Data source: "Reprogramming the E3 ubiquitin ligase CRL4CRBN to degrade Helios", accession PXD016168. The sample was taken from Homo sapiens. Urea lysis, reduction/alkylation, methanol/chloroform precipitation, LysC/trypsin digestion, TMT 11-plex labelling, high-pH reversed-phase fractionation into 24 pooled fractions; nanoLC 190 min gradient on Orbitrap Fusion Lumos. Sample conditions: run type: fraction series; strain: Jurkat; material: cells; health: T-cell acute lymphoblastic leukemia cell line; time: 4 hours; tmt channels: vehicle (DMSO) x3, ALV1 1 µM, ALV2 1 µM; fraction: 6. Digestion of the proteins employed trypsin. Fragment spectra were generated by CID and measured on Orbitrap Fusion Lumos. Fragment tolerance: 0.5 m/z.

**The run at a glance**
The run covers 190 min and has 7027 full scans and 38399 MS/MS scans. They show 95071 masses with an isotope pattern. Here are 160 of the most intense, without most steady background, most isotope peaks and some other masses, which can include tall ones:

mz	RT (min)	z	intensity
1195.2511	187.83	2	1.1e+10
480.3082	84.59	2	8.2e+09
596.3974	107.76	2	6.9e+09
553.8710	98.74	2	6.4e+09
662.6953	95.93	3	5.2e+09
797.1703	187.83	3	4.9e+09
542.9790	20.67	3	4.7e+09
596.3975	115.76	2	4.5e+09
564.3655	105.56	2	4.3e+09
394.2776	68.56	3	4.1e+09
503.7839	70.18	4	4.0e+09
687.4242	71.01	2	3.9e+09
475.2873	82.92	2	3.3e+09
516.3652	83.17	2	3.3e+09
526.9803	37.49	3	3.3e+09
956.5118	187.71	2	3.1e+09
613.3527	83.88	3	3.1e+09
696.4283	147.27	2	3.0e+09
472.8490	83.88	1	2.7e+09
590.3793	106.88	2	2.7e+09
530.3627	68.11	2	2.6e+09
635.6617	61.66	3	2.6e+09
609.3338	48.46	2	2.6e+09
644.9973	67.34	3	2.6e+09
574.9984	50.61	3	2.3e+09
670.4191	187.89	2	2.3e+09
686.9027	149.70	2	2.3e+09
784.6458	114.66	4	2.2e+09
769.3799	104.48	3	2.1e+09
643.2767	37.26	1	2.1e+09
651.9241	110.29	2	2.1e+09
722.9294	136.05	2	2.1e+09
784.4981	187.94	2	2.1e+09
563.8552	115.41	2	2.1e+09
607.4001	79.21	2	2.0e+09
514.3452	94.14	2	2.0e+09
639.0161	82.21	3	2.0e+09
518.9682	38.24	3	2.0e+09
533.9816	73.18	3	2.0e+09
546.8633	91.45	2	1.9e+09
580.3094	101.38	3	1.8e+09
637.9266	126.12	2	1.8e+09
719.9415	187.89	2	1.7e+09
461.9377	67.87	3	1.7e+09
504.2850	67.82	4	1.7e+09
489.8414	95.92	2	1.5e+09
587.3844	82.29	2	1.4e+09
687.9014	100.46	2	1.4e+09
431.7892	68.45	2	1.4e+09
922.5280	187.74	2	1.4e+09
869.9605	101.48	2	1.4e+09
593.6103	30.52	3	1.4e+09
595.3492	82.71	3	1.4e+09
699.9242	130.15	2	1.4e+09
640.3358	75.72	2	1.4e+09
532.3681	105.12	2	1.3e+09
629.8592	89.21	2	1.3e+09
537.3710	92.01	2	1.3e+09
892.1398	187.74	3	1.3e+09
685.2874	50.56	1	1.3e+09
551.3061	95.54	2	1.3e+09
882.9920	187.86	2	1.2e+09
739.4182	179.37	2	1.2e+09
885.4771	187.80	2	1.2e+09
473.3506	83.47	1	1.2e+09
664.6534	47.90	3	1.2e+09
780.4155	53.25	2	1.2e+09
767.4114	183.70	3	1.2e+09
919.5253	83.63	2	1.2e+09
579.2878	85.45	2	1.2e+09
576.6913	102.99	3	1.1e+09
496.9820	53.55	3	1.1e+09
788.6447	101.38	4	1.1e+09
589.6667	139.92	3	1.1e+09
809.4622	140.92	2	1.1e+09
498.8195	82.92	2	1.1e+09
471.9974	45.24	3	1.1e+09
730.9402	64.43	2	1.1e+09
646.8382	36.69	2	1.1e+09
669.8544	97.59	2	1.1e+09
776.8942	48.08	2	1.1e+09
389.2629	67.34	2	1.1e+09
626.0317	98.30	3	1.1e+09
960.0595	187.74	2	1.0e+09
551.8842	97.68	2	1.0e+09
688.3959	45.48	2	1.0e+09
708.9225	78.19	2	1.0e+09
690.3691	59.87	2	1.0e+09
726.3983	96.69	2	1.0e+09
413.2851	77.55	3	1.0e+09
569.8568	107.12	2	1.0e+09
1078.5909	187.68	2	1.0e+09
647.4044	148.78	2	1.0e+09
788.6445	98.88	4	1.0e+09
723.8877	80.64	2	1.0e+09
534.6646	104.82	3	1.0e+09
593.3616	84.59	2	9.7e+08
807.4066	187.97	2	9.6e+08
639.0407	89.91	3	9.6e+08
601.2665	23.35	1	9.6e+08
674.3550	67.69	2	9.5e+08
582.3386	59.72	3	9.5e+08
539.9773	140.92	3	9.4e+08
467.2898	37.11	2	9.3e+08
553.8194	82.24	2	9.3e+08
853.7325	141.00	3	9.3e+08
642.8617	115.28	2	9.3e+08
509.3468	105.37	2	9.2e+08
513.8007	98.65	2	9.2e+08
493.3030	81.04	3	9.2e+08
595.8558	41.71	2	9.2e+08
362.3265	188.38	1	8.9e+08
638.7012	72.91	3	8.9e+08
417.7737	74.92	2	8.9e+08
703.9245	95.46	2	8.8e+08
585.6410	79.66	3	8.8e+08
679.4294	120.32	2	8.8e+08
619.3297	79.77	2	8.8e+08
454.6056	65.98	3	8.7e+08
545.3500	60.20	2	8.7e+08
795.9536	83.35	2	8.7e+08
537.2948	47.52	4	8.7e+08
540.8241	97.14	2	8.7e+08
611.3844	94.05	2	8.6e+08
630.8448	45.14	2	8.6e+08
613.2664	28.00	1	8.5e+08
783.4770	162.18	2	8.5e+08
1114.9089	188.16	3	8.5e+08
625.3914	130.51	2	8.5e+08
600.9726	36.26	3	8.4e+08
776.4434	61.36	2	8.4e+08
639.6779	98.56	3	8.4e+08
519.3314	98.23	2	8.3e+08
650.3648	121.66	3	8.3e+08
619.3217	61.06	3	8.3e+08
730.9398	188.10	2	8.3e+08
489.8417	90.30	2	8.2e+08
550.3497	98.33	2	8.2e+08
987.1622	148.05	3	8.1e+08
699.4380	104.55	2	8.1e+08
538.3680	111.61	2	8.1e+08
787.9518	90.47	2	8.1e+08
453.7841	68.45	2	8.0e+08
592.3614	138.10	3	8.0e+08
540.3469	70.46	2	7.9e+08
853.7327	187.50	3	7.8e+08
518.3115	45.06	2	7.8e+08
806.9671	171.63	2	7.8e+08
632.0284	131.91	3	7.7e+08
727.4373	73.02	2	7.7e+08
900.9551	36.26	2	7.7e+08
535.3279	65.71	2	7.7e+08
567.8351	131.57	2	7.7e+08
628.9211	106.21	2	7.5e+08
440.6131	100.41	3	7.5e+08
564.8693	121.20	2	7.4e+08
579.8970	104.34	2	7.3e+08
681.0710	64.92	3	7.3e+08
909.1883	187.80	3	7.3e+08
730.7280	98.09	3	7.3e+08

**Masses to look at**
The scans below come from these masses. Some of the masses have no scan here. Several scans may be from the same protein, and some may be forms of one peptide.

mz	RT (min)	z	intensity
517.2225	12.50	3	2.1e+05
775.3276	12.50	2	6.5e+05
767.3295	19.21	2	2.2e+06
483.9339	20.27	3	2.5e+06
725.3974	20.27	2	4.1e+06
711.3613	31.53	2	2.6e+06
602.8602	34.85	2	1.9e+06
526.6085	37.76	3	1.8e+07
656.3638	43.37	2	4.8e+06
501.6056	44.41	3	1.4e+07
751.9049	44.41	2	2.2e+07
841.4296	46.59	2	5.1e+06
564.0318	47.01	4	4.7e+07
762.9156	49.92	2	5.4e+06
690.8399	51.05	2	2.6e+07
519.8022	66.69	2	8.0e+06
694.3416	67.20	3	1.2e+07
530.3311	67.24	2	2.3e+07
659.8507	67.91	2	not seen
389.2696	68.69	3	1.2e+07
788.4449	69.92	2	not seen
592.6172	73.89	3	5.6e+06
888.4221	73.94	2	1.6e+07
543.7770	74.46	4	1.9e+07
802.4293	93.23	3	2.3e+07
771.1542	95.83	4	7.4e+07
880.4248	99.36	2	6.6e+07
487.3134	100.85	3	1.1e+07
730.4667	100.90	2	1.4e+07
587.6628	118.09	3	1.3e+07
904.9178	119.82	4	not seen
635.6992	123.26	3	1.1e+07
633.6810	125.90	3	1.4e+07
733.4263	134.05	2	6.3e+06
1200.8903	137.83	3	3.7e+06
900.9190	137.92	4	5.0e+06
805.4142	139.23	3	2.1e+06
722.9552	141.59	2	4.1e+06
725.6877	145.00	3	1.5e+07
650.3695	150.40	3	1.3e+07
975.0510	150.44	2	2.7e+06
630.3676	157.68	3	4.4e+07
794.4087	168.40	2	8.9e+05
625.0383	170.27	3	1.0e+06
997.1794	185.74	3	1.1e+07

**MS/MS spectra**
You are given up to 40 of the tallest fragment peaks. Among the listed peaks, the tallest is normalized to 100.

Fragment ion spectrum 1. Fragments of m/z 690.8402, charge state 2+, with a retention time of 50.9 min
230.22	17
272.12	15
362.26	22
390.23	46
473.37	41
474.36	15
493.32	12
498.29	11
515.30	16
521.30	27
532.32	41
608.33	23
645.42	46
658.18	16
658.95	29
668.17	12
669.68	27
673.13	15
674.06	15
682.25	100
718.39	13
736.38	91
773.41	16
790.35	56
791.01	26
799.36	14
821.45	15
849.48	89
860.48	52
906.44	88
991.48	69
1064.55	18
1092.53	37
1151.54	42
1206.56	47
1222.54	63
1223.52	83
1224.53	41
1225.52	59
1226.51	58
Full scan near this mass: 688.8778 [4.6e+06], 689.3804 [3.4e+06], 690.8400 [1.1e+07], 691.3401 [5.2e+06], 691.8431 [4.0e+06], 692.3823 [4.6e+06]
Fragment assignments: 532.32 (y4), 645.42 (y5), 773.41 (y6), 860.48 (y7), 991.48 (y8), 390.23 (b1), 521.30 (b2), 608.33 (b3), 736.38 (b4), 849.48 (b5), 906.44 (b6), 1092.53 (b7), 1206.56 (b8), 272.12 (y2-NH3), 515.30 (y4-NH3), 718.39 (b4-H2O), 362.26 (a1), 493.32 (a2), 821.45 (a5), 1064.55 (a7), 682.25 (precursor-H2O 2+)
Sequence: [+229.1629]-C[+57.0215]MSQIGWNR (confidence 99%)
Source protein: Glucose-6-phosphate 1-dehydrogenase (G6PD, P11413)

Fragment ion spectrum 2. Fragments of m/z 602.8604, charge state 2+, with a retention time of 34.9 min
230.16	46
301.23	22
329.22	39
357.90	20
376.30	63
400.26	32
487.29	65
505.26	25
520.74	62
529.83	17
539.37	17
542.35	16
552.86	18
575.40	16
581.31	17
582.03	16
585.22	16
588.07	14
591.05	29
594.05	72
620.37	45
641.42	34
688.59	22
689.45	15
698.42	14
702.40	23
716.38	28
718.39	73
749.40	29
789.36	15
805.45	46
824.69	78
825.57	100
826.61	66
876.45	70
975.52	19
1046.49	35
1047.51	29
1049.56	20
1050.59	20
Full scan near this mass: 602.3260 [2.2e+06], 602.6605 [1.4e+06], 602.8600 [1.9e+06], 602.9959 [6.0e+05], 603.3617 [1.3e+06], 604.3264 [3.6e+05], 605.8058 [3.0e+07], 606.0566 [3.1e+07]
Fragment assignments: 376.30 (y1), 718.39 (y4), 805.45 (y5), 876.45 (y6), 329.22 (b1), 400.26 (b2), 487.29 (b3), 301.23 (a1), 594.05 (precursor-H2O 2+)
Sequence: [+229.1629]-VASPMNK[+229.1629] (confidence 95%)
Source protein: TBC1 domain family member 4 (TBC1D4, O60343)

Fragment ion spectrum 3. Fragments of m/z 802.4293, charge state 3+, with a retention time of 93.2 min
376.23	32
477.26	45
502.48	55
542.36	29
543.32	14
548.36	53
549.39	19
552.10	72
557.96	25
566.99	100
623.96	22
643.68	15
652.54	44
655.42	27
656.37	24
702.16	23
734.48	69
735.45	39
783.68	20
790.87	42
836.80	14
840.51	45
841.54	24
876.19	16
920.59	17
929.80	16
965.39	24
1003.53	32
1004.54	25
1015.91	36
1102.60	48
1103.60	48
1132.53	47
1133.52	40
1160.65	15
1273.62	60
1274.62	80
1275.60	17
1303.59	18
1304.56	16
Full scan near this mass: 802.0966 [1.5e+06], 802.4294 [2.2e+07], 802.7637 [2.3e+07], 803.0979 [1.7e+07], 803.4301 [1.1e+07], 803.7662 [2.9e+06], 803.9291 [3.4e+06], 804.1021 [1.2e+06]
Fragment assignments: 376.23 (y1), 477.26 (y2), 548.36 (y3), 734.48 (y5), 1132.53 (y9), 566.99 (y9 2+), 623.96 (y10 2+), 1303.59 (y11), 652.54 (y11 2+), 702.16 (y12 2+), 783.68 (y13 2+), 876.19 (y15 2+), 542.36 (b3), 655.42 (b4), 840.51 (b6), 1003.53 (b7), 1102.60 (b8), 1273.62 (b10), 836.80 (b14 2+), 929.80 (b16 2+), 965.39 (b17 2+), 1015.91 (b18 2+), 557.96 (y9-H2O 2+), 920.59 (y7 or b16-H2O 2+), 543.32 (b3 iso1), 549.39 (y3 iso1), 735.45 (y5 iso1), 841.54 (b6 iso1), 1004.54 (b7 iso1), 1133.52 (y9 iso1), 1304.56 (y11 iso1)
Sequence: [+229.1629]-NVVLGQYVGNPDGEGEATK[+229.1629] (confidence 99%)
Source protein: Glucose-6-phosphate 1-dehydrogenase (G6PD, P11413)

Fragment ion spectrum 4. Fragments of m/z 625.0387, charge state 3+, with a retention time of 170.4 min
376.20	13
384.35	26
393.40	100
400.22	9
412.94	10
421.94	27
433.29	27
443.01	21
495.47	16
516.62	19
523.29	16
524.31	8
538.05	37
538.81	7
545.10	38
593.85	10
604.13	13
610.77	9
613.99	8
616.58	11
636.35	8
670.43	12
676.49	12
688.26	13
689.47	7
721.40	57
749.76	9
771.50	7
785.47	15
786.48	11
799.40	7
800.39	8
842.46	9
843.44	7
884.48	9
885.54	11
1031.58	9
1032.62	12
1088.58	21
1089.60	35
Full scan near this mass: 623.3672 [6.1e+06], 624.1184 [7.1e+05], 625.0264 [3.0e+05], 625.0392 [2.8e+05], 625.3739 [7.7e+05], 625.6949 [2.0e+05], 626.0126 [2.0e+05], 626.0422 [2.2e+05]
Fragment assignments: 376.20 (y1), 433.29 (y2), 688.26 (y5), 785.47 (y6), 393.40 (y6 2+), 842.46 (y7), 421.94 (y7 2+), 495.47 (y8 2+), 771.50 (b5), 884.48 (b6), 1031.58 (b7), 516.62 (b7 2+), 1088.58 (b8), 545.10 (b8 2+), 593.85 (b9 2+), 721.40 (b12 2+), 670.43 (b11 2+ or y5-H2O)
Sequence: [+229.1629]-PAPYIIFGPPGTGK[+229.1629] (confidence 99%)
Source protein: Helicase MOV-10 (MOV10, Q9HCE1)

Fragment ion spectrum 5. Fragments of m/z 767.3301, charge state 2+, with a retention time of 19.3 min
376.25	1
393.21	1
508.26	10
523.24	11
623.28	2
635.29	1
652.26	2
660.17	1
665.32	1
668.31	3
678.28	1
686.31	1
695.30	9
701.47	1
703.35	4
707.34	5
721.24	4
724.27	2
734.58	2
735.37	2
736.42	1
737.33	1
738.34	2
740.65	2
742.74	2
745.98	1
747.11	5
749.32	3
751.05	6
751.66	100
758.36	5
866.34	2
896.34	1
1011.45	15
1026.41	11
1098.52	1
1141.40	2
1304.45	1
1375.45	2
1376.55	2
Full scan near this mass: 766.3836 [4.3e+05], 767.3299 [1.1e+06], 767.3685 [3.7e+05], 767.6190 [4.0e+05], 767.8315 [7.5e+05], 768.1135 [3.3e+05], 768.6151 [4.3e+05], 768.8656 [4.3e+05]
Fragment assignments: 523.24 (y5), 1026.41 (y9), 1141.40 (y10), 393.21 (b1), 508.26 (b2), 668.31 (b3), 896.34 (b5), 1011.45 (b6), 758.36 (precursor-H2O 2+)
Sequence: [+229.1629]-YDC[+57.0215]PMDSSSSR (confidence 99%)
Source protein: Phosphatidylinositol 4-kinase type 2-alpha (PI4K2A, Q9BTU6)

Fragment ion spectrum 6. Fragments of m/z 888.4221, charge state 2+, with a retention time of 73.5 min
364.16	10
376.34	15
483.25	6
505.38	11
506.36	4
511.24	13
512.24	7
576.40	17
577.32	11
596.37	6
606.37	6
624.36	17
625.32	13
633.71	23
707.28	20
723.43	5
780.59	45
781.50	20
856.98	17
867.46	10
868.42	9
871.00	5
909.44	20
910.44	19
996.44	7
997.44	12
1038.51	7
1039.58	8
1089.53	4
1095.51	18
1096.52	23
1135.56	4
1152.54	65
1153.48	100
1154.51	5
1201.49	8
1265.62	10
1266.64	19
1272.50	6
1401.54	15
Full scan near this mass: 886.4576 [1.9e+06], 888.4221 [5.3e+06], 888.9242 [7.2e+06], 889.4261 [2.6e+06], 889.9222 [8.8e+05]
Fragment assignments: 376.34 (y1), 505.38 (y2), 576.40 (y3), 723.43 (y4), 909.44 (y6), 1038.51 (y7), 1095.51 (y8), 1152.54 (y9), 1265.62 (y10), 364.16 (b3), 511.24 (b4), 624.36 (b5), 867.46 (b8), 996.44 (b9), 1135.56 (y9-NH3), 606.37 (b5-H2O), 483.25 (a4), 596.37 (a5), 780.59 (y12 2+ or y5), 506.36 (y2 iso1)
Sequence: TDFFIGGEEGM[+15.9949]AEK[+229.1629] (confidence 99%)
Source protein: Nuclear migration protein nudC (NUDC, Q9Y266)

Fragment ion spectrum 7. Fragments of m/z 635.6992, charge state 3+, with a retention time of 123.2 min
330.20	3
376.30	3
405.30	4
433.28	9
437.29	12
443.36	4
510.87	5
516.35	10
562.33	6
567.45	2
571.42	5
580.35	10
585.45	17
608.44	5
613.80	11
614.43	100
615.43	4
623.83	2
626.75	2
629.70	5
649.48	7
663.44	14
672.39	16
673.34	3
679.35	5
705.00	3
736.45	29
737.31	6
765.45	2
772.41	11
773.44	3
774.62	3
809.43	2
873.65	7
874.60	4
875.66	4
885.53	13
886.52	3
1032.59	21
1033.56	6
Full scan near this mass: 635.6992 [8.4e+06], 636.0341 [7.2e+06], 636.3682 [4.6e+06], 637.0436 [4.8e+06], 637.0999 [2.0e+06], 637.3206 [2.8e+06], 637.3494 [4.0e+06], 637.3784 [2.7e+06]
Fragment assignments: 376.30 (y1), 433.28 (y2), 580.35 (y3), 679.35 (y4), 736.45 (y5), 437.29 (y6 2+), 510.87 (y7 2+), 623.83 (y9 2+), 672.39 (y10 2+), 772.41 (b5), 885.53 (b6), 443.36 (b6 2+), 1032.59 (b7), 585.45 (b8 2+), 613.80 (b9 2+), 663.44 (b10 2+), 737.31 (y5 iso1), 773.44 (b5 iso1), 886.52 (b6 iso1), 1033.56 (b7 iso1)
Sequence: [+229.1629]-QGFPIIFHGVM[+15.9949]GK[+229.1629] (confidence 99%)
Source protein: Helicase MOV-10 (MOV10, Q9HCE1)

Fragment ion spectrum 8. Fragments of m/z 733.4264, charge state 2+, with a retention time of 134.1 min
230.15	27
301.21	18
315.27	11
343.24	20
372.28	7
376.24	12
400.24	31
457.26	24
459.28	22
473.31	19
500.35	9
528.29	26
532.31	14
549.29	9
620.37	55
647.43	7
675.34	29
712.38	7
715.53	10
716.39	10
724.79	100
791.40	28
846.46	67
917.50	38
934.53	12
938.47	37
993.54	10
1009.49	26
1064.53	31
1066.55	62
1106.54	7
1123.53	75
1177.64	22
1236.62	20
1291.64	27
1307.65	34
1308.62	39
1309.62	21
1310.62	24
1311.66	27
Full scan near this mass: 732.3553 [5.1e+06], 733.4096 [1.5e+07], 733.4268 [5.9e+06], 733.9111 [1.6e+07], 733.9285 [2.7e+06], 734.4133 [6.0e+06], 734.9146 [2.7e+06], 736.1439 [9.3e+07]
Fragment assignments: 376.24 (y1), 473.31 (y2), 620.37 (y3), 1066.55 (y7), 301.21 (b1), 400.24 (b2), 846.46 (b6), 993.54 (b7), 372.28 (a2), 724.79 (precursor-H2O 2+)
Sequence: [+229.1629]-AVPSFDFPK[+229.1629] (confidence 98%)
Source protein: Serine/threonine-protein kinase ULK1 (ULK1, O75385)

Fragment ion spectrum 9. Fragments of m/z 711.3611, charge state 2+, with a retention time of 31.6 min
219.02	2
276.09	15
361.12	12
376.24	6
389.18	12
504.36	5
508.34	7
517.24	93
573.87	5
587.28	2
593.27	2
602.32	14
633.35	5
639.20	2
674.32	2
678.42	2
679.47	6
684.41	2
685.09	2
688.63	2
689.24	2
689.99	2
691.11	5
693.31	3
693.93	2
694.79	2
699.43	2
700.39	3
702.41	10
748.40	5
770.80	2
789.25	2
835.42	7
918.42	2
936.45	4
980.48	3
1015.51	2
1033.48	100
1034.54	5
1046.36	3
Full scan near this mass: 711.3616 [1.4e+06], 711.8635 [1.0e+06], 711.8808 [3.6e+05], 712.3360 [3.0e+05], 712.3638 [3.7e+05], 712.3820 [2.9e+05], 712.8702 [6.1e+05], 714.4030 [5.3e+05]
Fragment assignments: 376.24 (y1), 504.36 (y2), 633.35 (y3), 748.40 (y4), 835.42 (y5), 936.45 (y6), 1033.48 (y7), 517.24 (y7 2+), 573.87 (y8 2+), 602.32 (y9 2+), 219.02 (b2), 276.09 (b3), 389.18 (b4), 587.28 (b6), 674.32 (b7), 789.25 (b8), 1046.36 (b10), 1015.51 (y7-H2O), 361.12 (a4), 702.41 (precursor-H2O 2+), 1034.54 (y7 iso1)
Sequence: SMGLPTSDEQK[+229.1629] (confidence 99%)
Source protein: Nuclear migration protein nudC (NUDC, Q9Y266)

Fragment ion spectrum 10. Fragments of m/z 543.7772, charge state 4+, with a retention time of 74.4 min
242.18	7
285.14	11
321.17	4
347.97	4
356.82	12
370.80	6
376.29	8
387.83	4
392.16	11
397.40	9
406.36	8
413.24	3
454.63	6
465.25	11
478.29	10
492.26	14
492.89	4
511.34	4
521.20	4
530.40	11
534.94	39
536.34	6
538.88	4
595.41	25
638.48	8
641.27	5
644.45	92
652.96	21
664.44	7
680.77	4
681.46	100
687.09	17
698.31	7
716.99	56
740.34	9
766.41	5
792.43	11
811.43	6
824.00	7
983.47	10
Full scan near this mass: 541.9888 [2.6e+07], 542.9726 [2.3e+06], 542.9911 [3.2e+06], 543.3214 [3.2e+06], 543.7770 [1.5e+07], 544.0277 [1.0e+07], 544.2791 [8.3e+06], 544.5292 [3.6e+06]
Fragment assignments: 376.29 (y1), 536.34 (y2), 664.44 (y3), 792.43 (y4), 465.25 (y5 2+), 538.88 (y6 2+), 652.96 (y8 2+), 681.46 (y9 2+), 716.99 (y10 2+), 478.29 (y10 3+), 766.41 (y11 2+), 824.00 (y12 2+), 644.45 (y14 3+), 687.09 (y15 3+), 242.18 (b2), 641.27 (b5), 321.17 (b5 2+), 740.34 (b6), 370.80 (b6 2+), 811.43 (b7), 406.36 (b7 2+), 983.47 (b9), 492.26 (b9 2+), 595.41 (y7 2+ or y13 3+)
Sequence: LQFHDVAGDIFHQQC[+57.0215]K[+229.1629] (confidence 99%)
Source protein: Glucose-6-phosphate 1-dehydrogenase (G6PD, P11413)

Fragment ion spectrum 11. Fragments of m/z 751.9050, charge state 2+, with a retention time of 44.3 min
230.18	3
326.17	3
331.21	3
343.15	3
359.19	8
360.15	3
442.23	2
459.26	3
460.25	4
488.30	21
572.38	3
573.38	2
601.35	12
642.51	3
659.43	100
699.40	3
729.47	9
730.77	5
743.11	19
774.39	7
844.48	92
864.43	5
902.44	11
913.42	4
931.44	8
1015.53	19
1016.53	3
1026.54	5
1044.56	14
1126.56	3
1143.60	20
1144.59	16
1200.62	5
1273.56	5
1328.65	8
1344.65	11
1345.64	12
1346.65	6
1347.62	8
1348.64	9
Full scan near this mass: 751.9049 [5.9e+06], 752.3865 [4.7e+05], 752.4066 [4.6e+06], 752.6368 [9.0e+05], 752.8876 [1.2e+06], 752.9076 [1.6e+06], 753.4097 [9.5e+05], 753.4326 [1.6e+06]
Fragment assignments: 360.15 (y3), 459.26 (y4), 572.38 (y5), 659.43 (y6), 774.39 (y7), 902.44 (y8), 1015.53 (y9), 1144.59 (y10), 359.19 (b1), 488.30 (b2), 601.35 (b3), 729.47 (b4), 844.48 (b5), 931.44 (b6), 1044.56 (b7), 1143.60 (b8), 1200.62 (b9), 1328.65 (b10), 343.15 (y3-NH3), 442.23 (y4-NH3), 913.42 (b6-H2O), 1026.54 (b7-H2O), 331.21 (a1), 460.25 (a2), 743.11 (precursor-H2O 2+)
Sequence: [+229.1629]-EEIQDSLVGQR (confidence 99%)
Source protein: Serine/threonine-protein kinase MARK2 (MARK2, Q7KZI7)

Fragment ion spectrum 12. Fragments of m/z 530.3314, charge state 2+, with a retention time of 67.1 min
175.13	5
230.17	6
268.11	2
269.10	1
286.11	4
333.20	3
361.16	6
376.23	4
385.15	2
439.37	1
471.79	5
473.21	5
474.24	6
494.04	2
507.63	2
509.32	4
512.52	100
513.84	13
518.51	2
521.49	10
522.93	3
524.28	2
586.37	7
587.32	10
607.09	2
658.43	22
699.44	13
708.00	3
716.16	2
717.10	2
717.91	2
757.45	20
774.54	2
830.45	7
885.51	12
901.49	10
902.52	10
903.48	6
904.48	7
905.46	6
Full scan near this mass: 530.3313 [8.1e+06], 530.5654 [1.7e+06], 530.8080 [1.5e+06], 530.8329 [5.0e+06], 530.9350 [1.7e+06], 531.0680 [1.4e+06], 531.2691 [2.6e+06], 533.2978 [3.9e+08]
Fragment assignments: 175.13 (y1), 473.21 (y4), 586.37 (y5), 699.44 (y6), 361.16 (b1), 474.24 (b2), 587.32 (b3), 658.43 (b4), 757.45 (b5), 885.51 (b6), 286.11 (y2-NH3), 385.15 (y3-NH3), 333.20 (a1), 521.49 (precursor-H2O 2+)
Sequence: [+229.1629]-MLLAVQR (confidence 99%)
Source protein: Nuclear factor NF-kappa-B p105 subunit (NFKB1, P19838)

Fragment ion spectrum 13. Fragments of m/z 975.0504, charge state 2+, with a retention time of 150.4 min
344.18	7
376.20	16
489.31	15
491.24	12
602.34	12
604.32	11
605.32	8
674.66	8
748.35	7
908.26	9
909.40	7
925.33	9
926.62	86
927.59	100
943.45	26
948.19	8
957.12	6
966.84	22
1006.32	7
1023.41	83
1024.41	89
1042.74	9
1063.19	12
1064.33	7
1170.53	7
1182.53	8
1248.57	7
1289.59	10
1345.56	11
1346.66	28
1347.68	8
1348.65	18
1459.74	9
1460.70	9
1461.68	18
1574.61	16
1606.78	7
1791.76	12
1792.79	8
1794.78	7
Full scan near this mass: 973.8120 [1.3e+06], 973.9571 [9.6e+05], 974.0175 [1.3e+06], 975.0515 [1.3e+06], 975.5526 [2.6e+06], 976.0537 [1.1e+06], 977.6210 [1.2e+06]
Fragment assignments: 376.20 (y1), 489.31 (y2), 602.34 (y3), 926.62 (y6), 1345.56 (y10), 344.18 (b1), 491.24 (b2), 604.32 (b3), 748.35 (b5), 908.26 (b6), 1023.41 (b7), 1248.57 (b9), 1460.70 (b11), 1006.32 (b7-NH3), 966.84 (precursor-NH3 2+)
Sequence: [+229.1629]-NFLGSC[+57.0215]DPQVILK[+229.1629] (confidence 99%)
Source protein: Kinetochore-associated protein 1 (KNTC1, P50748)

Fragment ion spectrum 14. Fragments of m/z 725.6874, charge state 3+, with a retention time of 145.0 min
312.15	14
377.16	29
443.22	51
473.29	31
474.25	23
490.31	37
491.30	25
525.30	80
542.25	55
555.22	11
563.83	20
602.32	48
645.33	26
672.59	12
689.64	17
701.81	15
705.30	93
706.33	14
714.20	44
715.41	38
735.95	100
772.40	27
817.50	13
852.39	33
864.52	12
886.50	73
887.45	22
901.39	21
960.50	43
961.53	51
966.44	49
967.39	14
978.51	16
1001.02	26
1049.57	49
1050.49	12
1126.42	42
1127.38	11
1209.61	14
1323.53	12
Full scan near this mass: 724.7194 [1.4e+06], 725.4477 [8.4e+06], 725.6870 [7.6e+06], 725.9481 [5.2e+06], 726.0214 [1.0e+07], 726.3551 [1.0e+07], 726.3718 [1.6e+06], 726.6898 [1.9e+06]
Fragment assignments: 312.15 (y2), 443.22 (y3), 542.25 (y4), 705.30 (y5), 852.39 (y6), 966.44 (y7), 1126.42 (y8), 563.83 (y8 2+), 645.33 (y9 2+), 602.32 (b3), 772.40 (b5), 886.50 (b6), 1049.57 (b7), 1209.61 (b8), 1323.53 (b9), 735.95 (b10 2+), 817.50 (b11 2+), 1001.02 (b14 2+), 525.30 (b7 2+ or y12 3+), 555.22 (y8-NH3 2+ or y8-H2O 2+), 706.33 (y5 iso1), 887.45 (b6 iso1), 967.39 (y7 iso1), 1050.49 (b7 iso1), 1127.38 (y8 iso1)
Sequence: [+229.1629]-PFQLGNYC[+57.0215]NFYVMHR (confidence 99%)
Source protein: Cell division cycle and apoptosis regulator protein 1 (CCAR1, Q8IX12)

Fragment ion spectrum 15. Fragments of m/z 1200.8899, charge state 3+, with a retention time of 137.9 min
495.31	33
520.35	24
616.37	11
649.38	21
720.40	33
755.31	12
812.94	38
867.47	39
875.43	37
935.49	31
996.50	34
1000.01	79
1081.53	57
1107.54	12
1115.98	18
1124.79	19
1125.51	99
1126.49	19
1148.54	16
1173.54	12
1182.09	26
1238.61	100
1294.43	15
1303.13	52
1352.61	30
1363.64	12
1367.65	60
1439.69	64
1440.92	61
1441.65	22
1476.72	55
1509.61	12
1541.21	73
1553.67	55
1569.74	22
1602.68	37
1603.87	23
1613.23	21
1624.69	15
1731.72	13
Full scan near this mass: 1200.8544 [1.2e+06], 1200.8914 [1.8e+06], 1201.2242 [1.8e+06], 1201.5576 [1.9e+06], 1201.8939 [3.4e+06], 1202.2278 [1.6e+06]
Fragment assignments: 520.35 (y3), 649.38 (y4), 720.40 (y5), 867.47 (y6), 996.50 (y7), 1125.51 (y8), 1238.61 (y9), 1352.61 (y10), 1439.69 (y11), 1602.68 (y12), 1731.72 (y13), 1553.67 (y26 2+), 495.31 (b2), 875.43 (b6), 1148.54 (b9), 1509.61 (b12), 755.31 (b12 2+), 1624.69 (b13), 812.94 (b13 2+), 935.49 (b15 2+), 1000.01 (b16 2+), 1081.53 (b17 2+), 1124.79 (b18 2+), 1182.09 (b19 2+), 1303.13 (b21 2+), 1367.65 (b22 2+), 1476.72 (b24 2+), 1541.21 (b25 2+), 1569.74 (b26 2+), 1107.54 (y8-H2O), 616.37 (b10-H2O 2+), 1115.98 (b18-H2O 2+), 1294.43 (b21-H2O 2+ or b21-NH3 2+), 1363.64 (y22 2+ or b11-NH3), 1613.23 (b27 2+ or y27-H2O 2+), 1126.49 (y8 iso1), 1603.87 (y12 iso1)
Sequence: [+229.1629]-QHPPADSSVTMEDMNEYSNIEEFAEGSK[+229.1629] (confidence 95%)
Source protein: Heterogeneous nuclear ribonucleoprotein D-like (HNRNPDL, O14979)

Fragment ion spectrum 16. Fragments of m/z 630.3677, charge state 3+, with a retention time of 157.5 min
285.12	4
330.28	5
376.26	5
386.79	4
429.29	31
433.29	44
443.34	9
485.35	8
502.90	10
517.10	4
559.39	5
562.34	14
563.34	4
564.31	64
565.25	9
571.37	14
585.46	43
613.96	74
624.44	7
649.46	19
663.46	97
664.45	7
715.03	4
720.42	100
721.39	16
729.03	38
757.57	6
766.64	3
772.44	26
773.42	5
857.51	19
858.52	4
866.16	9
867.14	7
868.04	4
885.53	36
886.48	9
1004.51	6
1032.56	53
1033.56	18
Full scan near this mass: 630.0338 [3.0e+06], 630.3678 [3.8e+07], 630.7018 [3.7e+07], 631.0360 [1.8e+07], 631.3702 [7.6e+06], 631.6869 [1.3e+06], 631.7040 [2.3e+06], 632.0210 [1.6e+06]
Against scan 7, this peptide measures about 15.99 Da lighter. Shared peaks include scan 7's b5, b6, b7, b8 2+, b9 2+, y1 and y2. Moved by the same mass, divided by the ion's charge: scan 7's y3 to 564.31, y5 to 720.42, y6 2+ to 429.29, y7 2+ to 502.90.
Fragment assignments: 376.26 (y1), 433.29 (y2), 564.31 (y3), 720.42 (y5), 857.51 (y6), 429.29 (y6 2+), 1004.51 (y7), 502.90 (y7 2+), 559.39 (y8 2+), 766.64 (y12 2+), 562.34 (b3), 772.44 (b5), 885.53 (b6), 1032.56 (b7), 517.10 (b7 2+), 585.46 (b8 2+), 613.96 (b9 2+), 729.03 (b11 2+), 443.34 (b6 2+ or y10 3+), 663.46 (y4 or b10 2+), 624.44 (precursor-H2O 3+), 563.34 (b3 iso1), 565.25 (y3 iso1), 721.39 (y5 iso1), 773.42 (b5 iso1), 858.52 (y6 iso1), 886.48 (b6 iso1), 1033.56 (b7 iso1)
Sequence: [+229.1629]-QGFPIIFHGVMGK[+229.1629] (confidence 99%)
Source protein: Helicase MOV-10 (MOV10, Q9HCE1)

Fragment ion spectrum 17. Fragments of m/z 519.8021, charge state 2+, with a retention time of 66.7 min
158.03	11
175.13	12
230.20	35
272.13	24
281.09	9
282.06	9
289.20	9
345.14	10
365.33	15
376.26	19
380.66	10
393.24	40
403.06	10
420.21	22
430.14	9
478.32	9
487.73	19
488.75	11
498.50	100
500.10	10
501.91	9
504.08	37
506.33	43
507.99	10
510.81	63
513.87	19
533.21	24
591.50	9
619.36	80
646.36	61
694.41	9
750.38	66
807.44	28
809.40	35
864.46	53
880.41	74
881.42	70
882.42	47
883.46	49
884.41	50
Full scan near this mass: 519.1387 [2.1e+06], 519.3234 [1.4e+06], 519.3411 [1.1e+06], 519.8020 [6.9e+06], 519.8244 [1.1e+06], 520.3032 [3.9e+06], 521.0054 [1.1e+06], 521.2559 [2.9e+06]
Fragment assignments: 175.13 (y1), 289.20 (y3), 420.21 (y4), 533.21 (y5), 646.36 (y6), 393.24 (b1), 506.33 (b2), 619.36 (b3), 750.38 (b4), 807.44 (b5), 864.46 (b6), 158.03 (y1-NH3), 272.13 (y3-NH3), 365.33 (a1), 478.32 (a2), 591.50 (a3), 510.81 (precursor-H2O 2+)
Sequence: [+229.1629]-YLLMGGR (confidence 99%)
Source protein: NFX1-type zinc finger-containing protein 1 (ZNFX1, Q9P2E3)

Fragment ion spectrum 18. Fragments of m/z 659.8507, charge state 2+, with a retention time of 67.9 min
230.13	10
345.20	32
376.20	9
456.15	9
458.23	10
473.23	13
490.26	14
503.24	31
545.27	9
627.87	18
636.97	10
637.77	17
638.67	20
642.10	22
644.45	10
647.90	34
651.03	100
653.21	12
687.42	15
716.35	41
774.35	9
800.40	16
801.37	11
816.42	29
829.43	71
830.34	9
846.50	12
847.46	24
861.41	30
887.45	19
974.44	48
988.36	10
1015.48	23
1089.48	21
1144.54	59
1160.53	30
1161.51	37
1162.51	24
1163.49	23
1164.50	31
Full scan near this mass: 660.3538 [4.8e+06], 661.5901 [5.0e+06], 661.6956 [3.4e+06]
Fragment assignments: 490.26 (y3), 774.35 (y6), 861.41 (y7), 974.44 (y8), 345.20 (b1), 458.23 (b2), 545.27 (b3), 716.35 (b5), 829.43 (b6), 1015.48 (b7), 1144.54 (b8), 473.23 (y3-NH3), 651.03 (precursor-H2O 2+), 830.34 (b6 iso1)
Sequence: [+229.1629]-DLSGNLWER (confidence 99%)
Source protein: UDP-sugar transporter protein SLC35A5 (SLC35A5, Q9BS91)

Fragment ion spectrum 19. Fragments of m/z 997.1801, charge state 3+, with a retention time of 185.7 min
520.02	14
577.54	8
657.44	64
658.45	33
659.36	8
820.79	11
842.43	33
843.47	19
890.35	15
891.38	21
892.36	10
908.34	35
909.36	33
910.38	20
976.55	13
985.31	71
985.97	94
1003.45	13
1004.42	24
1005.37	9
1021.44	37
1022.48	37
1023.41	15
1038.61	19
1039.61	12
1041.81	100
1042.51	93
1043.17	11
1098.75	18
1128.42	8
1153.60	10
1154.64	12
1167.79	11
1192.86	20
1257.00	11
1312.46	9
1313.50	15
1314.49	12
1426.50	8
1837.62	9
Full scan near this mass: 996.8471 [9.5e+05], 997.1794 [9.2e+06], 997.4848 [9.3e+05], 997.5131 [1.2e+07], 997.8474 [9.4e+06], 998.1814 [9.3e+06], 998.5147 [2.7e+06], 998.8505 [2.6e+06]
Fragment assignments: 657.44 (y4), 842.43 (y6), 1038.61 (y8), 520.02 (y8 2+), 1153.60 (y9), 577.54 (y9 2+), 820.79 (y14 2+), 985.31 (y17 2+), 1041.81 (y18 2+), 908.34 (b8), 1021.44 (b9), 976.55 (b18 2+), 1154.64 (y20-H2O 2+), 890.35 (b8-H2O), 891.38 (b8-NH3), 1003.45 (b9-H2O), 1004.42 (b9-NH3), 658.45 (y4 iso1), 843.47 (y6 iso1), 892.36 (b8-NH3 iso1), 1005.37 (b9-NH3 iso1), 1039.61 (y8 iso1)
Sequence: TEFTQGMILPTMNGESVDPVGQPALK[+229.1629] (confidence 90%)
Source protein: Activator of 90 kDa heat shock protein ATPase homolog 1 (AHSA1, O95433)

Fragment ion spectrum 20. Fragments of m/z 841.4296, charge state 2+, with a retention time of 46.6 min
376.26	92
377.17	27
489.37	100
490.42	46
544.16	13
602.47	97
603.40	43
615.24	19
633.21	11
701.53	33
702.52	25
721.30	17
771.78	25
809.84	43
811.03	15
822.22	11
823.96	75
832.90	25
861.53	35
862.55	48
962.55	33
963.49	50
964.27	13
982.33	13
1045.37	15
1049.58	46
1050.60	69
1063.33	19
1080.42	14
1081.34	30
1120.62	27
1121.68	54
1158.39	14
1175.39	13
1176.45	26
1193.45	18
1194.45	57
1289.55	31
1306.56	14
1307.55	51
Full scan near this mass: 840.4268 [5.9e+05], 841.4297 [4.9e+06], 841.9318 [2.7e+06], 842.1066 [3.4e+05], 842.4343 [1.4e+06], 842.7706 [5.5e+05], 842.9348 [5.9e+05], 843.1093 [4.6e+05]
Fragment assignments: 376.26 (y1), 489.37 (y2), 602.47 (y3), 701.53 (y4), 861.53 (y5), 962.55 (y6), 1049.58 (y7), 1120.62 (y8), 633.21 (b6), 1080.42 (b10), 1193.45 (b11), 1306.56 (b12), 544.16 (b5-H2O), 615.24 (b6-H2O), 1175.39 (b11-H2O), 377.17 (y1 iso1), 603.40 (y3 iso1)
Sequence: TEDSEASTC[+57.0215]VIIK[+229.1629] (confidence 99%)
Source protein: Prolyl endopeptidase-like (PREPL, Q4J6C6)

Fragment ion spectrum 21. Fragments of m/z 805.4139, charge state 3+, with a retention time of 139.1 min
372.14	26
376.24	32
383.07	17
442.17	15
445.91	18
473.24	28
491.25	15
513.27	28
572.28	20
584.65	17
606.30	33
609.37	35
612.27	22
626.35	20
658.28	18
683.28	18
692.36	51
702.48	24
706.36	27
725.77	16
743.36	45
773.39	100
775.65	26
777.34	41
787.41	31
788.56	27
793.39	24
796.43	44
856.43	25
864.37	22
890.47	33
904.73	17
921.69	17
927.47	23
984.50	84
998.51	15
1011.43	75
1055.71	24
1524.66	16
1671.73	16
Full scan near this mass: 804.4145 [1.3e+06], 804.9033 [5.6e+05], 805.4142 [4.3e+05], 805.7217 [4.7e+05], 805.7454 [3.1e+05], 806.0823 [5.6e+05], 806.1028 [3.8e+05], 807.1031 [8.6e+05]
Fragment assignments: 376.24 (y1), 491.25 (y2), 606.30 (y3), 743.36 (y4), 372.14 (y4 2+), 890.47 (y5), 445.91 (y5 2+), 702.48 (y10 2+), 775.65 (y11 2+), 864.37 (b5), 1011.43 (b6), 706.36 (b10 2+), 1524.66 (b11), 1671.73 (b12), 904.73 (b13 2+), 473.24 (y2-H2O), 683.28 (b4-H2O), 572.28 (a3 or y12 3+)
Sequence: [+229.1629]-EQLTYFPSDTLFHDDK[+229.1629] (confidence 90%)
Source protein: Jouberin (AHI1, Q8N157)

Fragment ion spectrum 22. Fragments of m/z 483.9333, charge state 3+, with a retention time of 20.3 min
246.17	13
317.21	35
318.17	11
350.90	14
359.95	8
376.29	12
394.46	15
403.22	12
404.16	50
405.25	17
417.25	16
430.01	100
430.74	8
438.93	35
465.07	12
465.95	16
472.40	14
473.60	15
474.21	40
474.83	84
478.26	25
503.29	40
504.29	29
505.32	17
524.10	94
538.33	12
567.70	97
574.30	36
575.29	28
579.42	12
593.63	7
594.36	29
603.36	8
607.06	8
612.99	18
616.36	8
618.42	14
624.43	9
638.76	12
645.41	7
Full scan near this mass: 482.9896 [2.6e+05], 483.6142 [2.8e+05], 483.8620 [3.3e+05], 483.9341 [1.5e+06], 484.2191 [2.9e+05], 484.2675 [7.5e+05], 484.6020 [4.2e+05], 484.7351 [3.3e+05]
Fragment assignments: 246.17 (y2), 317.21 (y3), 404.16 (y4), 503.29 (y5), 574.30 (y6), 645.41 (y7), 403.22 (b7 2+), 438.93 (b8 2+), 474.21 (b9 2+), 524.10 (b10 2+), 567.70 (b11 2+), 478.26 (precursor-H2O 3+), 405.25 (y4 iso1)
Sequence: [+229.1629]-ASTASASAAVSAAR (confidence 99%)
Source protein: Serine/threonine-protein kinase MARK2 (MARK2, Q7KZI7)

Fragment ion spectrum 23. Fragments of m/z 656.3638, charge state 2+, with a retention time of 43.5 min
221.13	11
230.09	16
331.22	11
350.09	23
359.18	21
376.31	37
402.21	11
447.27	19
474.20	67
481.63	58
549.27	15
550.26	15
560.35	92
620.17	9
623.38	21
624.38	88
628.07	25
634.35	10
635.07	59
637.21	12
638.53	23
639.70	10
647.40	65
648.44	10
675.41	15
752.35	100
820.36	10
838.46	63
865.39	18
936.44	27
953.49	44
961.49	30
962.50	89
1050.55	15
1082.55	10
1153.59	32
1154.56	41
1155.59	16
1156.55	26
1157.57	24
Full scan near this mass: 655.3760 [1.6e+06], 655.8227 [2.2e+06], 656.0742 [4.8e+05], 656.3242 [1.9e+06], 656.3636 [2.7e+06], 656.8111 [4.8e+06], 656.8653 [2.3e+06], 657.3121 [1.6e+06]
Fragment assignments: 376.31 (y1), 447.27 (y2), 560.35 (y3), 675.41 (y4), 838.46 (y5), 953.49 (y6), 359.18 (b1), 474.20 (b2), 637.21 (b3), 752.35 (b4), 865.39 (b5), 936.44 (b6), 820.36 (y5-H2O), 331.22 (a1), 647.40 (precursor-H2O 2+)
Sequence: [+229.1629]-EDYDLAK[+229.1629] (confidence 99%)
Source protein: Centrosomal protein of 104 kDa (CEP104, O60308)

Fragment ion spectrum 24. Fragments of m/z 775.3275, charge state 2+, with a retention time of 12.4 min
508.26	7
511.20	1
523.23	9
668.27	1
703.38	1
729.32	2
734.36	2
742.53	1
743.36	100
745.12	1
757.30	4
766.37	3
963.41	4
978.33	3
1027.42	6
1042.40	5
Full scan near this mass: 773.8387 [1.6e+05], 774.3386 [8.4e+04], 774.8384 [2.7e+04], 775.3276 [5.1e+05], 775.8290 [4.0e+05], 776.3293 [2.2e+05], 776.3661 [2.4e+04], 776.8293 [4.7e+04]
Relative to scan 5, this peptide measures about 15.99 Da heavier. The peaks in common include that scan's b2, b3 and y5. Moved by the same mass: that scan's b6 to 1027.42, y9 to 1042.40.
Fragment assignments: 523.23 (y5), 1042.40 (y9), 508.26 (b2), 668.27 (b3), 1027.42 (b6), 766.37 (precursor-H2O 2+)
Sequence: [+229.1629]-YDC[+57.0215]PM[+15.9949]DSSSSR (confidence 90%)
Source protein: Phosphatidylinositol 4-kinase type 2-alpha (PI4K2A, Q9BTU6)

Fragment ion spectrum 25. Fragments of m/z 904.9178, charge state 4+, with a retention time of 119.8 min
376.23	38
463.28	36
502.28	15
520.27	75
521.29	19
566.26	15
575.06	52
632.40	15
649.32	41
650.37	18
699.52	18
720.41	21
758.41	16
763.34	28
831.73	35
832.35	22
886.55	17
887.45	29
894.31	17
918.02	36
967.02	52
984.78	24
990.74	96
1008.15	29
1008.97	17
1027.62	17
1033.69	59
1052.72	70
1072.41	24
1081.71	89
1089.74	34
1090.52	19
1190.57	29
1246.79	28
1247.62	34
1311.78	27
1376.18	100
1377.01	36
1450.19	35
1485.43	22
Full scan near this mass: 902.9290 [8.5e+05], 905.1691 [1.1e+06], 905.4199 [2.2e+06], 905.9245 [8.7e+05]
Relative to scan 15, the neutral mass is about 15.99 Da heavier. Recurring here: scan 15's y3, y4 and y5. Moved by the same mass, divided by the ion's charge: that scan's b12 2+ to 763.34, b16 2+ to 1008.15, b17 2+ to 1089.74.
Fragment assignments: 376.23 (y1), 463.28 (y2), 520.27 (y3), 649.32 (y4), 720.41 (y5), 575.06 (b9 2+), 763.34 (b12 2+), 886.55 (b14 2+), 1008.15 (b16 2+), 1089.74 (b17 2+), 1246.79 (b20 2+), 502.28 (y3-H2O), 632.40 (y4-NH3), 521.29 (y3 iso1), 650.37 (y4 iso1)
Sequence: [+229.1629]-QHPPADSSVTM[+15.9949]EDMNEYSNIEEFAEGSK[+229.1629] (confidence 70%); alternatively [+229.1629]-QHPPADSSVTMEDM[+15.9949]NEYSNIEEFAEGSK[+229.1629] (confidence 20%)
The fragments leave the site open.
Source protein: Heterogeneous nuclear ribonucleoprotein D-like (HNRNPDL, O14979)

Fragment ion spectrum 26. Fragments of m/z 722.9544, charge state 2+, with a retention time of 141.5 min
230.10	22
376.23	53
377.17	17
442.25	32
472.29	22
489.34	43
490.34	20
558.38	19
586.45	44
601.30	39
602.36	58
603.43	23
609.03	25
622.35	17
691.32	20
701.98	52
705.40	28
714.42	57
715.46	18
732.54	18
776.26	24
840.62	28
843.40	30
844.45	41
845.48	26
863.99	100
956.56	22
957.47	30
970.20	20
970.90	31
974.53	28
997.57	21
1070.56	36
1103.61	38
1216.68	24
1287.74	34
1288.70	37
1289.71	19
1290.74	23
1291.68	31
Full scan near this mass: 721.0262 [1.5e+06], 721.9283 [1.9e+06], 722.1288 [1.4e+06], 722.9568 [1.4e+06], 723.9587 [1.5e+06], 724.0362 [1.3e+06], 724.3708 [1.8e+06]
Fragment assignments: 376.23 (y1), 489.34 (y2), 602.36 (y3), 844.45 (y5), 472.29 (b2), 601.30 (b3), 843.40 (b5), 956.56 (b6), 377.17 (y1 iso1), 603.43 (y3 iso1), 845.48 (y5 iso1)
Sequence: [+229.1629]-LEEIEIIK[+229.1629] (confidence 99%)
Source protein: NFX1-type zinc finger-containing protein 1 (ZNFX1, Q9P2E3)

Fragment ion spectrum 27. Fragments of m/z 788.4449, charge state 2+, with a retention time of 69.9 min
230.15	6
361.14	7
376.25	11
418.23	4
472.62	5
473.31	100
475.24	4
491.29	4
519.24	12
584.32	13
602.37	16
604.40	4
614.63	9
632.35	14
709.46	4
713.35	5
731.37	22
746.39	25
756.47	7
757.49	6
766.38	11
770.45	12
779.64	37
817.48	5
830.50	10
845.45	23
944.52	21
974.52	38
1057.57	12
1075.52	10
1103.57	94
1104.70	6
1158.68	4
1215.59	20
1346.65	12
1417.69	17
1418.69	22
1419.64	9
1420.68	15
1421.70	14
Fragment assignments: 376.25 (y1), 473.31 (y2), 602.37 (y3), 731.37 (y4), 830.50 (y5), 944.52 (y6), 472.62 (y6 2+), 1057.57 (y7), 1158.68 (y8), 1215.59 (y9), 361.14 (b1), 418.23 (b2), 519.24 (b3), 632.35 (b4), 746.39 (b5), 845.45 (b6), 974.52 (b7), 1103.57 (b8), 584.32 (y3-H2O), 713.35 (y4-H2O), 491.29 (a3), 604.40 (a4), 817.48 (a6), 1075.52 (a8), 779.64 (precursor-H2O 2+), 1104.70 (b8 iso1)
Sequence: [+229.1629]-MGTLNVEEPK[+229.1629] (confidence 99%)
Source protein: Tudor domain-containing protein 3 (TDRD3, Q9H7E2)

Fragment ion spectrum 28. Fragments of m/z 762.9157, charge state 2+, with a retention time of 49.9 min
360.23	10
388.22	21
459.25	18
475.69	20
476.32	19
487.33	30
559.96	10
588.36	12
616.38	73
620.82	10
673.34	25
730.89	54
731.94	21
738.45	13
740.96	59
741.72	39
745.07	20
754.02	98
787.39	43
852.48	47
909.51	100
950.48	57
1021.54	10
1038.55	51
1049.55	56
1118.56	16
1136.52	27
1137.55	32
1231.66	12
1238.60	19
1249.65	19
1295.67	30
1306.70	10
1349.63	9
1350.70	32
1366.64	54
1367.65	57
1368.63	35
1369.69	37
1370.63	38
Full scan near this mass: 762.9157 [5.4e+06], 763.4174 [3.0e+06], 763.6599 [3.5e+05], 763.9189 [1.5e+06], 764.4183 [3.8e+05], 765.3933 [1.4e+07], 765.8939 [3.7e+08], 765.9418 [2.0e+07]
Fragment assignments: 476.32 (y4), 738.45 (y6), 852.48 (y7), 909.51 (y8), 1038.55 (y9), 1137.55 (y10), 1238.60 (y11), 388.22 (b2), 487.33 (b3), 616.38 (b4), 673.34 (b5), 787.39 (b6), 950.48 (b7), 1049.55 (b8), 1136.52 (b9), 1249.65 (b10), 1350.70 (b11), 1118.56 (b9-H2O), 1231.66 (b10-H2O), 360.23 (a2), 588.36 (a4), 459.25 (a3 or y4-NH3), 1021.54 (y9-NH3 or a8), 754.02 (precursor-H2O 2+)
Sequence: [+229.1629]-GTVEGNYVSLTR (confidence 99%)
Source protein: Retinoblastoma-like protein 2 (RBL2, Q08999)

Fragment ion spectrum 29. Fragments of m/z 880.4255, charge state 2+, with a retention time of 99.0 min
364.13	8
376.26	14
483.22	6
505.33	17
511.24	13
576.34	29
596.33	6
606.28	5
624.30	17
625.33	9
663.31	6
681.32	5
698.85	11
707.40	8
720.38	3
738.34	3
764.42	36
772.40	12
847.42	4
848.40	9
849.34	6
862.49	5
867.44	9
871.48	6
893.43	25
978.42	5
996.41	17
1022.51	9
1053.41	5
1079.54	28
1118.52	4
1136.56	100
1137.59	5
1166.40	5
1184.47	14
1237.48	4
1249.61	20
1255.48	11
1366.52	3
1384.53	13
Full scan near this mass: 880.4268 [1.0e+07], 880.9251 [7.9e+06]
Compared with scan 6, this peptide measures about 15.99 Da lighter. The peaks in common include that scan's b3, b4, b5, b8, b9, y1, y2 and y3. Shifted by that mass: scan 6's y4 to 707.40, y6 to 893.43, y7 to 1022.51, y8 to 1079.54, y9 to 1136.56.
Fragment assignments: 376.26 (y1), 505.33 (y2), 576.34 (y3), 707.40 (y4), 764.42 (y5), 893.43 (y6), 1022.51 (y7), 1079.54 (y8), 1136.56 (y9), 1249.61 (y10), 698.85 (y11 2+), 772.40 (y12 2+), 364.13 (b3), 511.24 (b4), 624.30 (b5), 681.32 (b6), 738.34 (b7), 867.44 (b8), 996.41 (b9), 1053.41 (b10), 1184.47 (b11), 1255.48 (b12), 1384.53 (b13), 1118.52 (y9-H2O), 606.28 (b5-H2O), 663.31 (b6-H2O), 720.38 (b7-H2O), 978.42 (b9-H2O), 1166.40 (b11-H2O), 1237.48 (b12-H2O), 1366.52 (b13-H2O), 483.22 (a4), 596.33 (a5), 871.48 (precursor-H2O 2+), 1137.59 (y9 iso1)
Sequence: TDFFIGGEEGMAEK[+229.1629] (confidence 99%)
Source protein: Nuclear migration protein nudC (NUDC, Q9Y266)

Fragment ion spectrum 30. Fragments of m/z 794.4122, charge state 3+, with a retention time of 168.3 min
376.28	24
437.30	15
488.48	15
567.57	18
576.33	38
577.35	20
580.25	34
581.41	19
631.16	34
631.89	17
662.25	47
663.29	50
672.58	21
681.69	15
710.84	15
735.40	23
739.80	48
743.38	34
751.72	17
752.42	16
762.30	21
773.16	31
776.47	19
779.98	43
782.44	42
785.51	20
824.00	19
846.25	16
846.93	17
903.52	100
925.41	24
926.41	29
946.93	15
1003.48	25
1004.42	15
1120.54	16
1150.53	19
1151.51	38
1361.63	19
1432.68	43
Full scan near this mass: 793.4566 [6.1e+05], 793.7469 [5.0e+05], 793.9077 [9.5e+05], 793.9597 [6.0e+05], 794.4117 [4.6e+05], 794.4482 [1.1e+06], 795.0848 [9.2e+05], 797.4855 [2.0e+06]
Fragment assignments: 376.28 (y1), 580.25 (y3), 743.38 (y4), 1003.48 (y6), 663.29 (y9 2+), 739.80 (y11 2+), 824.00 (y13 2+), 735.40 (b5), 903.52 (b7), 1004.42 (y6 iso1)
Sequence: [+229.1629]-ISFGTPAPGFSSM[+15.9949]LYGM[+15.9949]K[+229.1629] (confidence 60%)
Source protein: Helicase MOV-10 (MOV10, Q9HCE1), if the peptide is right

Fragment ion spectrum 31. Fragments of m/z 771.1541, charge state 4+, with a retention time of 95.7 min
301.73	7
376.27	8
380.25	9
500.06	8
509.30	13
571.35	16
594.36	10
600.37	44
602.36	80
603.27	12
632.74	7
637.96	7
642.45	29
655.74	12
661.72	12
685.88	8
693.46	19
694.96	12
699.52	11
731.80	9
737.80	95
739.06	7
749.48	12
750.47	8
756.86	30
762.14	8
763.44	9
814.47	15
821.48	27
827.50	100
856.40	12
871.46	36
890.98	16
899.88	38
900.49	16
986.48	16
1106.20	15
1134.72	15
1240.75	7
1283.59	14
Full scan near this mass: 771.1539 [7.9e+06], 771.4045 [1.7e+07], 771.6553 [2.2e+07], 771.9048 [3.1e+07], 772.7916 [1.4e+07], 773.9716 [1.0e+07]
Fragment assignments: 376.27 (y1), 602.36 (y3), 301.73 (y3 2+), 814.47 (y5), 871.46 (y6), 986.48 (y7), 1283.59 (y10), 642.45 (y10 2+), 685.88 (y11 2+), 380.25 (b3 2+), 637.96 (b8 2+), 694.96 (b10 2+), 763.44 (b11 2+), 509.30 (b11 3+), 856.40 (b12 2+), 571.35 (b12 3+), 899.88 (b13 2+), 600.37 (b13 3+), 632.74 (b14 3+), 661.72 (b15 3+), 1106.20 (b17 2+), 737.80 (b17 3+), 1134.72 (b18 2+), 756.86 (b18 3+), 1240.75 (b20 2+), 827.50 (b20 3+), 890.98 (b13-H2O 2+), 699.52 (b16 3+ or y4-H2O), 603.27 (y3 iso1)
Sequence: [+229.1629]-GK[+229.1629]DEAMAIGGHWSPSLDGPDPEK[+229.1629] (confidence 99%)
Source protein: Cell division cycle and apoptosis regulator protein 1 (CCAR1, Q8IX12)

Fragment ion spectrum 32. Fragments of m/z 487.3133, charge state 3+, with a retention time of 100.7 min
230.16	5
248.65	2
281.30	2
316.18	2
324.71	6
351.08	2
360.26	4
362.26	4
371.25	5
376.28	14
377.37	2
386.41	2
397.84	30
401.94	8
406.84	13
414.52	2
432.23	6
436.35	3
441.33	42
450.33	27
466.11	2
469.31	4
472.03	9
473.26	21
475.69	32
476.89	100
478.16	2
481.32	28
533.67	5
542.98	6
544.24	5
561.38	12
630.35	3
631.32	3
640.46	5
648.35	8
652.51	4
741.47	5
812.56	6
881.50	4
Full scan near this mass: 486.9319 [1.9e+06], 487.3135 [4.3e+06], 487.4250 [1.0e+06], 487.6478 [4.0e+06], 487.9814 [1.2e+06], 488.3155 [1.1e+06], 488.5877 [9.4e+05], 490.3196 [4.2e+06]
Fragment assignments: 376.28 (y1), 561.38 (y3), 281.30 (y3 2+), 648.35 (y4), 324.71 (y4 2+), 360.26 (y5 2+), 640.46 (b4), 741.47 (b5), 371.25 (b5 2+), 812.56 (b6), 406.84 (b6 2+), 450.33 (b7 2+), 542.98 (b9 2+), 473.26 (y2-NH3), 630.35 (y4-H2O), 401.94 (y6-H2O 2+), 362.26 (b5-H2O 2+), 397.84 (b6-H2O 2+), 441.33 (b7-H2O 2+), 476.89 (b8-H2O 2+), 481.32 (precursor-H2O 3+), 377.37 (y1 iso1)
Sequence: [+229.1629]-LIALTASANK[+229.1629] (confidence 99%)
Source protein: Kinetochore-associated protein 1 (KNTC1, P50748)

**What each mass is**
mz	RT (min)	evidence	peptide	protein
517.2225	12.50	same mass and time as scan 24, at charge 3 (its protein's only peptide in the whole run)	[+229.1629]-YDC[+57.0215]PM[+15.9949]DSSSSR	PI4K2A (rests on one peptide)
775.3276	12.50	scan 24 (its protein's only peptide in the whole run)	[+229.1629]-YDC[+57.0215]PM[+15.9949]DSSSSR	PI4K2A (rests on one peptide)
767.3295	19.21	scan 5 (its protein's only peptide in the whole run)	[+229.1629]-YDC[+57.0215]PMDSSSSR	PI4K2A (rests on one peptide)
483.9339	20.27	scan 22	[+229.1629]-ASTASASAAVSAAR	MARK2
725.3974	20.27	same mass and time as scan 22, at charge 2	[+229.1629]-ASTASASAAVSAAR	MARK2
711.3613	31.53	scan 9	SMGLPTSDEQK[+229.1629]	NUDC
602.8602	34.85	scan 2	[+229.1629]-VASPMNK[+229.1629]	TBC1D4
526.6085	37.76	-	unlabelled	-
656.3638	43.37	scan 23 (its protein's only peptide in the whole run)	[+229.1629]-EDYDLAK[+229.1629]	CEP104 (rests on one peptide)
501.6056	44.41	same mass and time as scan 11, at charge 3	[+229.1629]-EEIQDSLVGQR	MARK2
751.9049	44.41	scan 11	[+229.1629]-EEIQDSLVGQR	MARK2
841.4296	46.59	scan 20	TEDSEASTC[+57.0215]VIIK[+229.1629]	PREPL
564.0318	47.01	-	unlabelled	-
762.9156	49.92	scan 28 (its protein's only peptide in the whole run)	[+229.1629]-GTVEGNYVSLTR	RBL2 (rests on one peptide)
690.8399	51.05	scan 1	[+229.1629]-C[+57.0215]MSQIGWNR	G6PD
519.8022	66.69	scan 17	[+229.1629]-YLLMGGR	ZNFX1
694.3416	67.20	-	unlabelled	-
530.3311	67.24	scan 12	[+229.1629]-MLLAVQR	NFKB1
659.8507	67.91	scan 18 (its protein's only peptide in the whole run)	[+229.1629]-DLSGNLWER	SLC35A5 (rests on one peptide)
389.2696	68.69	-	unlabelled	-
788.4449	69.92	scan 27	[+229.1629]-MGTLNVEEPK[+229.1629]	TDRD3
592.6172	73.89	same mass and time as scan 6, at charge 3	TDFFIGGEEGM[+15.9949]AEK[+229.1629]	NUDC
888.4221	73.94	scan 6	TDFFIGGEEGM[+15.9949]AEK[+229.1629]	NUDC
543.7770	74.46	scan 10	LQFHDVAGDIFHQQC[+57.0215]K[+229.1629]	G6PD
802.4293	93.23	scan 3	[+229.1629]-NVVLGQYVGNPDGEGEATK[+229.1629]	G6PD
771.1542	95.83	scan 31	[+229.1629]-GK[+229.1629]DEAMAIGGHWSPSLDGPDPEK[+229.1629]	CCAR1
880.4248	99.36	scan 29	TDFFIGGEEGMAEK[+229.1629]	NUDC
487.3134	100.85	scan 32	[+229.1629]-LIALTASANK[+229.1629]	KNTC1
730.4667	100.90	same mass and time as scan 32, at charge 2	[+229.1629]-LIALTASANK[+229.1629]	KNTC1
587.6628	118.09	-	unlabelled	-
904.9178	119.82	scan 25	[+229.1629]-QHPPADSSVTM[+15.9949]EDMNEYSNIEEFAEGSK[+229.1629] (site uncertain)	HNRNPDL
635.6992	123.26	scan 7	[+229.1629]-QGFPIIFHGVM[+15.9949]GK[+229.1629]	MOV10
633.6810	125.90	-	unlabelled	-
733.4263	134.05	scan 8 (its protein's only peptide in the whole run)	[+229.1629]-AVPSFDFPK[+229.1629]	ULK1 (rests on one peptide)
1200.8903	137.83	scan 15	[+229.1629]-QHPPADSSVTMEDMNEYSNIEEFAEGSK[+229.1629]	HNRNPDL
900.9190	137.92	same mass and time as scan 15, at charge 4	[+229.1629]-QHPPADSSVTMEDMNEYSNIEEFAEGSK[+229.1629]	HNRNPDL
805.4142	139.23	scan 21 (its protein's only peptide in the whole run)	[+229.1629]-EQLTYFPSDTLFHDDK[+229.1629]	AHI1 (rests on one peptide)
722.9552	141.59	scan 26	[+229.1629]-LEEIEIIK[+229.1629]	ZNFX1
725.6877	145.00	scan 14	[+229.1629]-PFQLGNYC[+57.0215]NFYVMHR	CCAR1
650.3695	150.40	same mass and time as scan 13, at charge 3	[+229.1629]-NFLGSC[+57.0215]DPQVILK[+229.1629]	KNTC1
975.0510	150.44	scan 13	[+229.1629]-NFLGSC[+57.0215]DPQVILK[+229.1629]	KNTC1
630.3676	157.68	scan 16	[+229.1629]-QGFPIIFHGVMGK[+229.1629]	MOV10
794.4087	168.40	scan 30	[+229.1629]-ISFGTPAPGFSSM[+15.9949]LYGM[+15.9949]K[+229.1629] (uncertain)	MOV10, if the peptide is right
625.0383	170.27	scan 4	[+229.1629]-PAPYIIFGPPGTGK[+229.1629]	MOV10
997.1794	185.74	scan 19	TEFTQGMILPTMNGESVDPVGQPALK[+229.1629]	AHSA1

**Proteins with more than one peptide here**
- Scans 1, 3 and 10: 3 peptides of Glucose-6-phosphate 1-dehydrogenase (G6PD, P11413). These scans cover residues 158-166, 302-320 and 371-386 of its 515 residues.
- Scans 4, 7 and 16: 2 peptides of Helicase MOV-10 (MOV10, Q9HCE1). These scans cover residues 517-530 and 772-784 of its 1003 residues. Scan 30 may belong here too.
- Scans 6, 9 and 29: 2 peptides of Nuclear migration protein nudC (NUDC, Q9Y266). These scans cover residues 40-53 and 298-308 of its 331 residues.
- Scans 11 and 22: 2 peptides of Serine/threonine-protein kinase MARK2 (MARK2, Q7KZI7). These scans cover residues 340-350 and 513-526 of its 788 residues.
- Scans 13 and 32: 2 peptides of Kinetochore-associated protein 1 (KNTC1, P50748). These scans cover residues 319-328 and 2094-2106 of its 2209 residues.
- Scans 14 and 31: 2 peptides of Cell division cycle and apoptosis regulator protein 1 (CCAR1, Q8IX12). These scans cover residues 410-424 and 493-515 of its 1150 residues.
- Scans 17 and 26: 2 peptides of NFX1-type zinc finger-containing protein 1 (ZNFX1, Q9P2E3). These scans cover residues 548-554 and 1640-1647 of its 1918 residues.